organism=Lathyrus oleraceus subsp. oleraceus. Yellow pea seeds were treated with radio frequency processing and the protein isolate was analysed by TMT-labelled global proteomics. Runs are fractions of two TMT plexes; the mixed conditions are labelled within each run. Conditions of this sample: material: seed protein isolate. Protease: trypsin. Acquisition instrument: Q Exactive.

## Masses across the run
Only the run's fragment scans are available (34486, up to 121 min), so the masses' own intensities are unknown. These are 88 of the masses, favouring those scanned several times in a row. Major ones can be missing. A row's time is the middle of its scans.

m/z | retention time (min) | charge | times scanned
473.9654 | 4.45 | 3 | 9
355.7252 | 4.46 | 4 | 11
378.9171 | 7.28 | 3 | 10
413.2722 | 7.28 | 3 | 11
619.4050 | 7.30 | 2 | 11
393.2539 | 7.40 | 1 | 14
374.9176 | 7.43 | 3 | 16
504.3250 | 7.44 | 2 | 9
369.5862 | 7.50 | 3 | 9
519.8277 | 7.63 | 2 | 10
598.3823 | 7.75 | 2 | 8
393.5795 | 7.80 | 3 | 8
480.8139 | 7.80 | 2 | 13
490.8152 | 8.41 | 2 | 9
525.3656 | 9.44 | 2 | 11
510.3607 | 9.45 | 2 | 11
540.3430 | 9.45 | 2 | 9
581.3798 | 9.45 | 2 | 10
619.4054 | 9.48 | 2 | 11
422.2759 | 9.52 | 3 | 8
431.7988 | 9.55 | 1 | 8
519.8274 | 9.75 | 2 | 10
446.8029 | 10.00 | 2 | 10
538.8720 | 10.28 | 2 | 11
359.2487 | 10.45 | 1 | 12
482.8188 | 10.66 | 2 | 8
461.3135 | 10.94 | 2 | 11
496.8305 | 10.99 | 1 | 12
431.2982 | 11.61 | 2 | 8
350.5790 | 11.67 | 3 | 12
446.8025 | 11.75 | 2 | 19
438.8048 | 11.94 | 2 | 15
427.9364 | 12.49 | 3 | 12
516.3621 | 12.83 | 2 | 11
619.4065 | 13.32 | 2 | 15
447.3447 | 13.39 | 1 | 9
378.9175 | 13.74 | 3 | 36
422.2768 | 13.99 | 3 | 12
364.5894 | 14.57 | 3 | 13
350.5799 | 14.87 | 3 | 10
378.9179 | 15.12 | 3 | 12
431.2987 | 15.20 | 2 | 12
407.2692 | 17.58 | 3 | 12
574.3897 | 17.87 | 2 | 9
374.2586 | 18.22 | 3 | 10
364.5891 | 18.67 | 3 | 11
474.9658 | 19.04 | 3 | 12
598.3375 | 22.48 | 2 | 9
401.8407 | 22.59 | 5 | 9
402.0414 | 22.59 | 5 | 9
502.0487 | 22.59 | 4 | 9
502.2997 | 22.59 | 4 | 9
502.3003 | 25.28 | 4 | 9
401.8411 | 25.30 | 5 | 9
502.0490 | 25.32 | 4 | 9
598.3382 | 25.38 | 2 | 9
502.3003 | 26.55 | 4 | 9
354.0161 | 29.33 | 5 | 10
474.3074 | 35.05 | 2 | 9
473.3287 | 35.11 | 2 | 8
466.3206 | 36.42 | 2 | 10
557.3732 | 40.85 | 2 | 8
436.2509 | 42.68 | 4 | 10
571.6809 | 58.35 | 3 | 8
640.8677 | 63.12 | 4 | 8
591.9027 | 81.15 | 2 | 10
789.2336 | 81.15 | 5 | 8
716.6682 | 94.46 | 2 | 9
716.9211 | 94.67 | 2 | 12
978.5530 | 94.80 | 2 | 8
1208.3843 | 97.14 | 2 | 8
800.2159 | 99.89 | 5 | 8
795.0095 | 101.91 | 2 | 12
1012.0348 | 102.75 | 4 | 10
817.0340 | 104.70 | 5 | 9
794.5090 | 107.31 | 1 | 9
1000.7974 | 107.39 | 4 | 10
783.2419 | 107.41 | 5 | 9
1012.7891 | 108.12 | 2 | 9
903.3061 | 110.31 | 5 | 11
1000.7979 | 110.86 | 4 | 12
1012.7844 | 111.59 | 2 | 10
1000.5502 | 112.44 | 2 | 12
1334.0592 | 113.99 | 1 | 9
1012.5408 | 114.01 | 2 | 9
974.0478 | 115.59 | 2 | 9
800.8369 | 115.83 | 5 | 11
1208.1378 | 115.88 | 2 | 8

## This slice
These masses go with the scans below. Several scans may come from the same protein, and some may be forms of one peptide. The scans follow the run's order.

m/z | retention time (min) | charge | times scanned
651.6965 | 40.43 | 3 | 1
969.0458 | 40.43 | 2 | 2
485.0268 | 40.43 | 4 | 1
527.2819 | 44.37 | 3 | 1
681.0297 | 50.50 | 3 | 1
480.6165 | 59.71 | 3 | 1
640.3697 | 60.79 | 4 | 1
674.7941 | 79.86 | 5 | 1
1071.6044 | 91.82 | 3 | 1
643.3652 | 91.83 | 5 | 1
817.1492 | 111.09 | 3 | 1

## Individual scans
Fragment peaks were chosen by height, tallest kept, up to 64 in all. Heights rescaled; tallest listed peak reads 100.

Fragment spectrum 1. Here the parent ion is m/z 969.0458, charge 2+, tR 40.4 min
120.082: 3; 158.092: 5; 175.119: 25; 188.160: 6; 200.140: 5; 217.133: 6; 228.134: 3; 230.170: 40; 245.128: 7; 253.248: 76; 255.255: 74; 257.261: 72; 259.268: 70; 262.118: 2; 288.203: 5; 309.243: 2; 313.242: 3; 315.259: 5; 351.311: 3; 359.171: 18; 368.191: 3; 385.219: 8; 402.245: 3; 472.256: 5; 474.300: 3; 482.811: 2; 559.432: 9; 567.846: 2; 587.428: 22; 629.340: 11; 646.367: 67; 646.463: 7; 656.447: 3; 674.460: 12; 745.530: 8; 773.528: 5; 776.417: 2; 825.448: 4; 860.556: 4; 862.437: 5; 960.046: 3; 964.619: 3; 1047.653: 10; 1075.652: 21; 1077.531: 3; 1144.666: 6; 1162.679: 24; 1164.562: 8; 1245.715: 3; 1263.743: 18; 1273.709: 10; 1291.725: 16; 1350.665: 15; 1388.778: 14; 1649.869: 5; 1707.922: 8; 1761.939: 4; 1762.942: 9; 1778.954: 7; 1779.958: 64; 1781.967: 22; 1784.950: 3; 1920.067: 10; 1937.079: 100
Fragment assignments: y1 175.119; y2 288.203; y3 402.245; y5 646.367; y7 862.437; y9 1077.531; y10 1164.562; y12 1350.665; b1 587.428; b2 674.460; b3 773.528; b4 860.556; b6 1075.652; b7 1162.679; b8 1291.725; b9 1388.778; b11 2+ 825.448; y1-NH3 158.092; y3-NH3 385.219; y5-NH3 629.340; b2-H2O 656.447; b7-H2O 1144.666; b8-H2O 1273.709; a1 559.432; a2 646.463; a3 745.530; a6 1047.653; precursor-H2O 2+ 960.046; precursor 1937.079; PFN internal 359.171; PFNL internal 472.256; imm. F 120.082; whole tag 230.170
Candidate sequences:
#1 (+229.16)-K(+229.16)SVSSQSEPFNLR - confident
Source protein: a variant or close relative of Cupin type-1 domain-containing protein (KIW84_050650, A0A9D5AEW2)

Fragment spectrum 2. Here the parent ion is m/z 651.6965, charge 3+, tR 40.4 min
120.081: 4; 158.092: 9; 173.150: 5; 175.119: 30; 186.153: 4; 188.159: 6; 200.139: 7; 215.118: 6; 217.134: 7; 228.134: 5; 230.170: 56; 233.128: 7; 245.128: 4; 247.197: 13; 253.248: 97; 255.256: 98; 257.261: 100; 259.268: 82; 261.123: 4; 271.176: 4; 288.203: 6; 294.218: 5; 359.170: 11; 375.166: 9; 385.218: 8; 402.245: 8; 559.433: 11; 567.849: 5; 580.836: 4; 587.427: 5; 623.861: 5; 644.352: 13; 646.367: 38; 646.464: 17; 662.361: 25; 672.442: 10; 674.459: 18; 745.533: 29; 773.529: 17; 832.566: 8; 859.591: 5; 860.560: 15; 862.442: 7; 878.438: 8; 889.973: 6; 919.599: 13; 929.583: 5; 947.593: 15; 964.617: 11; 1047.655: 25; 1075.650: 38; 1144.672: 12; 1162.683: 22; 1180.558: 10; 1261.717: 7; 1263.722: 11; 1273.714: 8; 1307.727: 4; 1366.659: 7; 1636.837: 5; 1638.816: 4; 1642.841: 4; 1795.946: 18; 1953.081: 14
Compared with scan 1, the neutral mass is about 15.99 Da heavier. Recurring here: scan 1's b2, b3, b4, b6, b7, y1, y2 and y3. Shifted by that mass: that scan's y5 to 662.361, y7 to 878.438, y10 to 1180.558, y12 to 1366.659.
Fragment assignments: y1 175.119; y2 288.203; y3 402.245; y5 662.361; y7 878.438; y10 1180.558; y12 1366.659; b1 587.427; b1 2+ 294.218; b2 674.459; b3 773.529; b4 860.560; b5 947.593; b6 1075.650; b7 1162.683; b8 2+ 646.367; y1-NH3 158.092; y2-NH3 271.176; y3-NH3 385.218; b5-H2O 929.583; b7-H2O 1144.672; b8-H2O 1273.714; a1 559.433; a2 646.464; a3 745.533; a4 832.566; a5 919.599; a6 1047.655; precursor 1953.081; P(+15.99)FN internal 375.166; imm. F 120.081; whole tag 230.170
Candidate sequences:
#1 (+229.16)-K(+229.16)SVSSQSEP(+15.99)FNLR - likely
Source protein: a variant or close relative of Cupin type-1 domain-containing protein (KIW84_050650, A0A9D5AEW2), if the peptide is right

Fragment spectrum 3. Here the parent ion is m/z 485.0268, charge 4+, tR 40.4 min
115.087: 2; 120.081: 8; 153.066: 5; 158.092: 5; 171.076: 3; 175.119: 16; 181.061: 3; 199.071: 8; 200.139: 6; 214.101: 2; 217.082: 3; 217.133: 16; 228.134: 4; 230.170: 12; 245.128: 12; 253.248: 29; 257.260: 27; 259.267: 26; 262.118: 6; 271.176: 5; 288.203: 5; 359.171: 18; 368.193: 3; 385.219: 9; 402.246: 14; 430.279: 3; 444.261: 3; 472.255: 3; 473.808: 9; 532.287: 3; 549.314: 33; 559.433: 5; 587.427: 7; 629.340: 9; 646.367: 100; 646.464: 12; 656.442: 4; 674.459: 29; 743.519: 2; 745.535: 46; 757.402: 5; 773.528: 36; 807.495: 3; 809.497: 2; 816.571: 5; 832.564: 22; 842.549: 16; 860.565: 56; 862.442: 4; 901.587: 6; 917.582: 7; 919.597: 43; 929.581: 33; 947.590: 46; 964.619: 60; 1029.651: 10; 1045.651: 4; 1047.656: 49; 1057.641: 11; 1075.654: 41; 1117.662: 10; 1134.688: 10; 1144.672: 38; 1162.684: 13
Same neutral mass as scan 1, at another charge and at about the same time. Recurring here: that scan's b4, b6, b7, y1, y2, y3, y5 and y7.
Fragment assignments: y1 175.119; y2 288.203; y3 402.246; y4 549.314; y5 646.367; y7 862.442; b1 587.427; b2 674.459; b3 773.528; b4 860.565; b5 947.590; b6 1075.654; b7 1162.684; y1-NH3 158.092; y2-NH3 271.176; y3-NH3 385.219; y4-NH3 532.287; y5-NH3 629.340; y6-H2O 757.402; b4-H2O 842.549; b5-H2O 929.581; b6-H2O 1057.641; b7-H2O 1144.672; a1 559.433; a2 646.464; a3 745.535; a4 832.564; a5 919.597; a6 1047.656; a7 1134.688; SE-H2O internal 199.071; NL-CO internal 200.139; SE internal 217.082; PF-CO internal 217.133; NL internal 228.134; PF internal 245.128; FN internal 262.118; PFN internal 359.171; PFNL internal 472.255; imm. F 120.081; whole tag 230.170
Candidate sequences:
#1 (+229.16)-K(+229.16)SVSSQSEPFNLR - confident
Source protein: a variant or close relative of Cupin type-1 domain-containing protein (KIW84_050650, A0A9D5AEW2)

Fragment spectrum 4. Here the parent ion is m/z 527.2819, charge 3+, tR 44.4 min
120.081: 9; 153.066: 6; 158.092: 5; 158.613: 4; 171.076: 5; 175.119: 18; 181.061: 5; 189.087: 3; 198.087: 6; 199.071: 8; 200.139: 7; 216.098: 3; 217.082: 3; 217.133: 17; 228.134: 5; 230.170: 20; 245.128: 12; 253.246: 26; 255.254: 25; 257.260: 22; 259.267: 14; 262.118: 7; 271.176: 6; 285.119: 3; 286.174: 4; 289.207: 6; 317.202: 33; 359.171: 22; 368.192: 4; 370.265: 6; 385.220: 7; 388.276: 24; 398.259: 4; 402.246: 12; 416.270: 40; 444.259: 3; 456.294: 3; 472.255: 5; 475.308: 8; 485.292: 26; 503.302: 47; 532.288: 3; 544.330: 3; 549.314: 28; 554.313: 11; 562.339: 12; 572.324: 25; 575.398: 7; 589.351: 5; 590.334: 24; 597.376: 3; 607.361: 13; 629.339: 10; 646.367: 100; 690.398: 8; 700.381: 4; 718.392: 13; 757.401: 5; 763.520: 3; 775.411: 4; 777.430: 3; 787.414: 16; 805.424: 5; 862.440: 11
Against scan 1, this peptide measures about 357.25 Da lighter. The peaks in common include scan 1's y1, y3, y5 and y7. Shifted by that mass: that scan's b2 to 317.202 (b1 here), b3 to 416.270 (b2 here), b4 to 503.302 (b3 here), b6 to 718.392 (b5 here), b7 to 805.424 (b6 here).
Fragment assignments: y1 175.119; y3 402.246; y4 549.314; y5 646.367; y6 775.411; y7 862.440; b1 317.202; b2 416.270; b3 503.302; b4 590.334; b5 718.392; b6 805.424; y1-NH3 158.092; y2-NH3 271.176; y3-NH3 385.220; y4-NH3 532.288; y5-NH3 629.339; y6-H2O 757.401; b2-H2O 398.259; b3-H2O 485.292; b4-H2O 572.324; b5-H2O 700.381; b6-H2O 787.414; a1 289.207; a2 388.276; a3 475.308; a4 562.339; a5 690.398; a6 777.430; SE-CO internal 189.087; SQ-H2O internal 198.087; SE-H2O internal 199.071; NL-CO internal 200.139; SQ internal 216.098; SE internal 217.082; PF-CO internal 217.133; NL internal 228.134; PF internal 245.128; FN internal 262.118; PFN internal 359.171; PFNL internal 472.255; imm. F 120.081; whole tag 230.170
Candidate sequences:
#1 (+229.16)-SVSSQSEPFNLR - confident
Source protein: a variant or close relative of Cupin type-1 domain-containing protein (KIW84_050650, A0A9D5AEW2)

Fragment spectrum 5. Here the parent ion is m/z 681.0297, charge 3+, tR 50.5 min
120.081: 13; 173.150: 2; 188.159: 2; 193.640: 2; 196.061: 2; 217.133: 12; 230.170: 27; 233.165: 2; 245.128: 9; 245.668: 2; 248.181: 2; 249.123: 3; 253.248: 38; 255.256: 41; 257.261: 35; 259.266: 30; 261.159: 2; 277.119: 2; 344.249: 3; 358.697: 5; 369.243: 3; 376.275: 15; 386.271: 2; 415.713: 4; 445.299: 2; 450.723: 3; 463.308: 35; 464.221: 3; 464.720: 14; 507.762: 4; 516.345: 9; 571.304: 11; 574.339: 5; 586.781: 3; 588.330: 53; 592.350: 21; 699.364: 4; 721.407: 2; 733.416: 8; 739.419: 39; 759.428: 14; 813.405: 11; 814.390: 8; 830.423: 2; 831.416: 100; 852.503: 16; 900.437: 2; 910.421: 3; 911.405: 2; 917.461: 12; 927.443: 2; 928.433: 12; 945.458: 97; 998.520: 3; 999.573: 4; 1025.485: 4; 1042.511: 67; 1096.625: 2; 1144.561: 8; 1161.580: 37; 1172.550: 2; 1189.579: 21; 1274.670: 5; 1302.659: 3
Fragment assignments: y1 376.275; y2 463.308; y3 592.350; y4 739.419; y5 852.503; y6 999.573; y7 1096.625; b1 386.271; b1 2+ 193.640; b3 588.330; b4 2+ 358.697; b5 831.416; b6 945.458; b7 1042.511; b8 1189.579; b9 1302.659; y2-H2O 445.299; y3-H2O 574.339; y4-H2O 721.407; b3-NH3 571.304; b4-NH3 699.364; b5-H2O 813.405; b5-NH3 814.390; b6-H2O 927.443; b6-NH3 928.433; b6-NH3 2+ 464.720; b7-NH3 1025.485; b8-NH3 1172.550; b8-NH3 2+ 586.781; a6 917.461; a8 1161.580; a9 1274.670; PF-CO internal 217.133; FI-CO internal 233.165; PF internal 245.128; FE-CO internal 249.123; FI internal 261.159; FE internal 277.119; imm. F 120.081; whole tag 230.170
Candidate sequences:
#1 (+229.16)-RSDQDNPFIFESK(+229.16) - confident
Source protein: Cupin type-1 domain-containing protein (KIW84_050650, A0A9D5AEW2)

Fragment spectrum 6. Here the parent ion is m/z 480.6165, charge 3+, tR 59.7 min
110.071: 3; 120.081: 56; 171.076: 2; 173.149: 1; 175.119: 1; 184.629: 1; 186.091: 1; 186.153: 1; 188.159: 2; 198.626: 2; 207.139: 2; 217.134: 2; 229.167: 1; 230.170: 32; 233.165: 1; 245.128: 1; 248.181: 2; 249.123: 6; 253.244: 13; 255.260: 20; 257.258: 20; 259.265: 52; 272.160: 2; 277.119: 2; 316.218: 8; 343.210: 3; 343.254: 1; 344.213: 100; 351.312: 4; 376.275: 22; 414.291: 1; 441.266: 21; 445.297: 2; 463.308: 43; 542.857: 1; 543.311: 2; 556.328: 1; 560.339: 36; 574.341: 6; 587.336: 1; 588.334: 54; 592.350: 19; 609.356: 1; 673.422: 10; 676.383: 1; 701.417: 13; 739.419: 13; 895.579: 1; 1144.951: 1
Compared with scan 5, this peptide measures about 601.24 Da lighter. Shared peaks include scan 5's y1, y2, y3 and y4. Moved by the same mass: scan 5's b6 to 344.213 (b1 here), b7 to 441.266 (b2 here), b8 to 588.334 (b3 here), b9 to 701.417 (b4 here).
Fragment assignments: y1 376.275; y2 463.308; y3 592.350; y4 739.419; b1 344.213; b2 441.266; b3 588.334; b4 701.417; y2-H2O 445.297; y3-H2O 574.341; a1 316.218; a3 560.339; a4 673.422; PF-CO internal 217.134; PF internal 245.128; FE-CO internal 249.123; FE internal 277.119; imm. F 120.081; whole tag 230.170
Candidate sequences:
#1 (+229.16)-NPFIFESK(+229.16) - confident
Source protein: Cupin type-1 domain-containing protein (KIW84_050650, A0A9D5AEW2)

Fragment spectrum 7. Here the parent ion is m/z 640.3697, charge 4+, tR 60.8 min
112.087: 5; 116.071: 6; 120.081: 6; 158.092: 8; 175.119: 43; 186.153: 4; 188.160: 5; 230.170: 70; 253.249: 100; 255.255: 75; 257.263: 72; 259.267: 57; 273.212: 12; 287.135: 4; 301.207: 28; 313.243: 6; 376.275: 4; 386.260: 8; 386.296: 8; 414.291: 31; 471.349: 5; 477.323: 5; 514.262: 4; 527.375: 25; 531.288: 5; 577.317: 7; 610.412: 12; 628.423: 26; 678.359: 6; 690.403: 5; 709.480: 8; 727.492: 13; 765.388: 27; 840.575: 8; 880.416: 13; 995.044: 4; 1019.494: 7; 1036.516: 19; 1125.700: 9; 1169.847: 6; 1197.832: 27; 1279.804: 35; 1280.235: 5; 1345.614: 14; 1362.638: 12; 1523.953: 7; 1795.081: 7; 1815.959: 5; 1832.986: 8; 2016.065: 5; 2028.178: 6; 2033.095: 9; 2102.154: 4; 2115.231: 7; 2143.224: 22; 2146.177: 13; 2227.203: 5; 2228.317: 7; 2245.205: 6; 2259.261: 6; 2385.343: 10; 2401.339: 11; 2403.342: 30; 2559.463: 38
Fragment assignments: y1 175.119; y4 531.288; y5 678.359; y6 765.388; b1 301.207; b2 414.291; b3 527.375; b4 628.423; b5 727.492; b6 840.575; b7 1197.832; b10 1523.953; y1-NH3 158.092; y2-NH3 287.135; y4-NH3 514.262; b4-H2O 610.412; b5-H2O 709.480; a1 273.212; a2 386.296; imm. R-NH3 112.087; imm. F 120.081; whole tag 230.170
Candidate sequences:
#1 (+229.16)-AILTVLK(+229.16)PNDRNSFNIER - possible
#2 (+229.16)-AILTVLK(+229.16)PNDRNSFNLER - possible
Leucine and isoleucine cannot be told apart here.
Source protein: a variant or close relative of Cupin type-1 domain-containing protein (KIW84_050650, A0A9D5AEW2)

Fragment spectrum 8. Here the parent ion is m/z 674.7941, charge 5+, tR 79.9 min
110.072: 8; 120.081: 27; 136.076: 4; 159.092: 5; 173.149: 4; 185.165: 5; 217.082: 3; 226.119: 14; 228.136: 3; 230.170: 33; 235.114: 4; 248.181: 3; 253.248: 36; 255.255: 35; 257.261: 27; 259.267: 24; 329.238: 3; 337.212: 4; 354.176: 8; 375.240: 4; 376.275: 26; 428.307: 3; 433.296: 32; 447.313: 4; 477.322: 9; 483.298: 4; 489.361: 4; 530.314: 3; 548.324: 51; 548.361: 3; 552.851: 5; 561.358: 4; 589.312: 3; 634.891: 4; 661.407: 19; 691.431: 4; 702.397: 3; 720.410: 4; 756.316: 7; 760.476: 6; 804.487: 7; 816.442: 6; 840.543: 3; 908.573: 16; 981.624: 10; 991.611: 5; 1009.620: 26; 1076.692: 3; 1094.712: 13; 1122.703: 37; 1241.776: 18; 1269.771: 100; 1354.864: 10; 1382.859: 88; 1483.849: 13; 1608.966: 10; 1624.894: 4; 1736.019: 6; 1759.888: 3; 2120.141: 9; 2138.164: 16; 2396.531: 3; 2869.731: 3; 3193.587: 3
Fragment assignments: y1 376.275; y2 433.296; y3 548.324; y4 661.407; y5 760.476; b4 908.573; b5 1009.620; b5 3+ 337.212; b6 1122.703; b7 1269.771; b8 1382.859; b10 2+ 804.487; b11 1736.019; b15 2138.164; y3-H2O 530.314; b5-H2O 991.611; b6-H2O 2+ 552.851; b15-H2O 2120.141; a5 981.624; a6 1094.712; a7 1241.776; a8 1354.864; TD internal 217.082; PQ internal 226.119; PQQ internal 354.176; imm. H 110.072; imm. F 120.081; whole tag 230.170
Candidate sequences:
#1 (+229.16)-SK(+229.16)PHTIFLPQQTDADFILVVLS(+27.99)GK(+229.16) - probable
Source protein: Cupin type-1 domain-containing protein (KIW84_050650, A0A9D5AEW2)

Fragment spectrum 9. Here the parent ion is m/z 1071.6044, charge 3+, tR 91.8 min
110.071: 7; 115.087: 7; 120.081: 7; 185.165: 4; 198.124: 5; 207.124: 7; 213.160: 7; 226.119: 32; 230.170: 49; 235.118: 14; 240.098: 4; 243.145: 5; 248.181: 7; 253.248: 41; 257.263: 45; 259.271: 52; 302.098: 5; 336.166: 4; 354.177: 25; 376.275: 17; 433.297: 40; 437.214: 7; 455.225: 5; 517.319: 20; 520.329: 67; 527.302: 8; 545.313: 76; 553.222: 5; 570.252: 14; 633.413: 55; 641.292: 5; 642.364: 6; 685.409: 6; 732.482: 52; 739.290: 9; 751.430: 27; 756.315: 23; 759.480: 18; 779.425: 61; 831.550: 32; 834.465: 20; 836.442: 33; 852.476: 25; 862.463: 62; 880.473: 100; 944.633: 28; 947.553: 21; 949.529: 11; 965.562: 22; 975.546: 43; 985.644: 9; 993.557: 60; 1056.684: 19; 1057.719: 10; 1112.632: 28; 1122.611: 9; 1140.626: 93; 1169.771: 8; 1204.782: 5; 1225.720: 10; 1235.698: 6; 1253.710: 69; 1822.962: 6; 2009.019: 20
Fragment assignments: y1 376.275; y2 433.297; y3 520.329; y4 633.413; y5 732.482; y6 831.550; y7 944.633; y8 1057.719; y9 1204.782; b2 545.313; b3 642.364; b4 779.425; b5 880.473; b6 993.557; b7 1140.626; b8 1253.710; b13 1822.962; b15 2009.019; b2-H2O 527.302; b5-H2O 862.463; b6-H2O 975.546; b7-H2O 1122.611; b8-H2O 1235.698; a2 517.319; a4 751.430; a5 852.476; a6 965.562; a7 1112.632; a8 1225.720; LV-CO internal 185.165; PQ-CO internal 198.124; PH-CO internal 207.124; LV internal 213.160; PQ internal 226.119; PH internal 235.118; DAD internal 302.098; PHT internal 336.166; PQQ internal 354.177; PQQT internal 455.225; PQQTD internal 570.252; PQQTDA internal 641.292; imm. H 110.071; imm. F 120.081; whole tag 230.170
Candidate sequences:
#1 (+229.16)-SK(+100.02)PHTIFLPQQTDADFILVVLSGK(+229.16) - probable
Source protein: Cupin type-1 domain-containing protein (KIW84_050650, A0A9D5AEW2)

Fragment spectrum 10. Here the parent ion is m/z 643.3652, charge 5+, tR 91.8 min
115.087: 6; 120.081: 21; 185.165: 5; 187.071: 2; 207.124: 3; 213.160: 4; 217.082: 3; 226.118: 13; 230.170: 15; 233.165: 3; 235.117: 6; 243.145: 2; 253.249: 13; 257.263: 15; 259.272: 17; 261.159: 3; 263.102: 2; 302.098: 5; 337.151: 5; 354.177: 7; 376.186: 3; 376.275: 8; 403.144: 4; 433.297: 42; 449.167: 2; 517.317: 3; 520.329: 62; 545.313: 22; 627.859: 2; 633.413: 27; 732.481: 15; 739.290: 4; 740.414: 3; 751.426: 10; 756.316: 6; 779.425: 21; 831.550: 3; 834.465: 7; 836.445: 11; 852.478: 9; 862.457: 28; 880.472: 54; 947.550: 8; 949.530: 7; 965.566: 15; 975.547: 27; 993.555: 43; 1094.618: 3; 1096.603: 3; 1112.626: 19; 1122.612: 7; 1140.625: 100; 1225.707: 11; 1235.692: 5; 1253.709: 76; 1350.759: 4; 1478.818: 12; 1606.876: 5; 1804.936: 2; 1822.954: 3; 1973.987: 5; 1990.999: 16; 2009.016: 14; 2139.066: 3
The same neutral mass as scan 9, in a different charge state and at about the same time. Recurring here: scan 9's b13, b15, y1, y2, y3, y4, y5 and y6.
Fragment assignments: y1 376.275; y2 433.297; y3 520.329; y4 633.413; y5 732.481; y6 831.550; b2 545.313; b4 779.425; b5 880.472; b6 993.555; b7 1140.625; b8 1253.709; b9 1350.759; b10 1478.818; b11 1606.876; b13 1822.954; b15 2009.016; b5-H2O 862.457; b6-H2O 975.547; b7-H2O 1122.612; b8-H2O 1235.692; b13-H2O 1804.936; b15-H2O 1990.999; b16-NH3 2139.066; a2 517.317; a4 751.426; a5 852.478; a6 965.566; a7 1112.626; a8 1225.707; LV-CO internal 185.165; DA internal 187.071; PH-CO internal 207.124; LV internal 213.160; TD internal 217.082; PQ internal 226.118; IF-CO internal 233.165; PH internal 235.117; IF internal 261.159; DF internal 263.102; DAD internal 302.098; PQQ internal 354.177; DFI internal 376.186; TDAD internal 403.144; DADF internal 449.167; imm. F 120.081; whole tag 230.170
Candidate sequences:
#1 (+229.16)-SK(+100.02)PHTIFLPQQTDADFILVVLSGK(+229.16) - probable
Source protein: Cupin type-1 domain-containing protein (KIW84_050650, A0A9D5AEW2)

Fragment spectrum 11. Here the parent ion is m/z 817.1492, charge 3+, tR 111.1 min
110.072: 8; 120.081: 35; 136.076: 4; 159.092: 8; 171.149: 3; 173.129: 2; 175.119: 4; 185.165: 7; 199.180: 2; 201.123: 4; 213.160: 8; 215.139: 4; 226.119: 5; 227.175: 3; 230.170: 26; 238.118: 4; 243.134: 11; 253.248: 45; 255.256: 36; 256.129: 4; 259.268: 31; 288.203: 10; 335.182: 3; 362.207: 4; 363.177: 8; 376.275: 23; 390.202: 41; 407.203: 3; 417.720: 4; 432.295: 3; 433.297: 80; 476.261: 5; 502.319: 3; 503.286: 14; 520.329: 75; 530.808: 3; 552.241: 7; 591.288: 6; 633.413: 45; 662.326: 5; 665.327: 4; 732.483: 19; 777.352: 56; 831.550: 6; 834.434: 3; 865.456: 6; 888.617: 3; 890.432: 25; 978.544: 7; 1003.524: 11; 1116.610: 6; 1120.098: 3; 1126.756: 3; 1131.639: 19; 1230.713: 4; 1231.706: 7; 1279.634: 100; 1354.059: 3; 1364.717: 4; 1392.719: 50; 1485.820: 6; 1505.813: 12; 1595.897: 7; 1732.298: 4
Relative to scan 10, the neutral mass is about 763.36 Da lighter. The peaks in common include that scan's y1, y2, y3, y4, y5 and y6.
Fragment assignments: y1 376.275; y2 433.297; y3 520.329; y4 633.413; y5 732.483; y6 831.550; y3-H2O 502.319; imm. F 120.081; whole tag 230.170
Candidate sequences:
#1 (+229.16)-FLPQQTDADFILVVLSGK(+229.16) - probable
Source protein: Cupin type-1 domain-containing protein (KIW84_050650, A0A9D5AEW2)

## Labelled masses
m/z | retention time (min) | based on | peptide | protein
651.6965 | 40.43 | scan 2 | (+229.16)-K(+229.16)SVSSQSEP(+15.99)FNLR (uncertain) | a variant or close relative of Cupin type-1 domain-containing protein (A0A9D5AEW2), if the peptide is right
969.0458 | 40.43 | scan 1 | (+229.16)-K(+229.16)SVSSQSEPFNLR | a variant or close relative of Cupin type-1 domain-containing protein (A0A9D5AEW2)
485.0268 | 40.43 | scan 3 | (+229.16)-K(+229.16)SVSSQSEPFNLR | a variant or close relative of Cupin type-1 domain-containing protein (A0A9D5AEW2)
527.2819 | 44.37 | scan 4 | (+229.16)-SVSSQSEPFNLR | a variant or close relative of Cupin type-1 domain-containing protein (A0A9D5AEW2)
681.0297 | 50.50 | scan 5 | (+229.16)-RSDQDNPFIFESK(+229.16) | Cupin type-1 domain-containing protein (A0A9D5AEW2)
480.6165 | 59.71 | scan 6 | (+229.16)-NPFIFESK(+229.16) | Cupin type-1 domain-containing protein (A0A9D5AEW2)
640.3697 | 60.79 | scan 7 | (+229.16)-AILTVLK(+229.16)PNDRNSFNIER (I or L uncertain) | a variant or close relative of Cupin type-1 domain-containing protein (A0A9D5AEW2)
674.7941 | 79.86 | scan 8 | (+229.16)-SK(+229.16)PHTIFLPQQTDADFILVVLS(+27.99)GK(+229.16) | Cupin type-1 domain-containing protein (A0A9D5AEW2)
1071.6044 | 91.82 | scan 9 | (+229.16)-SK(+100.02)PHTIFLPQQTDADFILVVLSGK(+229.16) | Cupin type-1 domain-containing protein (A0A9D5AEW2)
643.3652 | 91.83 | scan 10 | (+229.16)-SK(+100.02)PHTIFLPQQTDADFILVVLSGK(+229.16) | Cupin type-1 domain-containing protein (A0A9D5AEW2)
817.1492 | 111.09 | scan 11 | (+229.16)-FLPQQTDADFILVVLSGK(+229.16) | Cupin type-1 domain-containing protein (A0A9D5AEW2)

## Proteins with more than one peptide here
- Scans 1, 3, 4, 5, 6, 7, 8, 9, 10 and 11: 7 peptides of Cupin type-1 domain-containing protein (KIW84_050650, A0A9D5AEW2) or of its close relatives. Scan 2 may belong here too.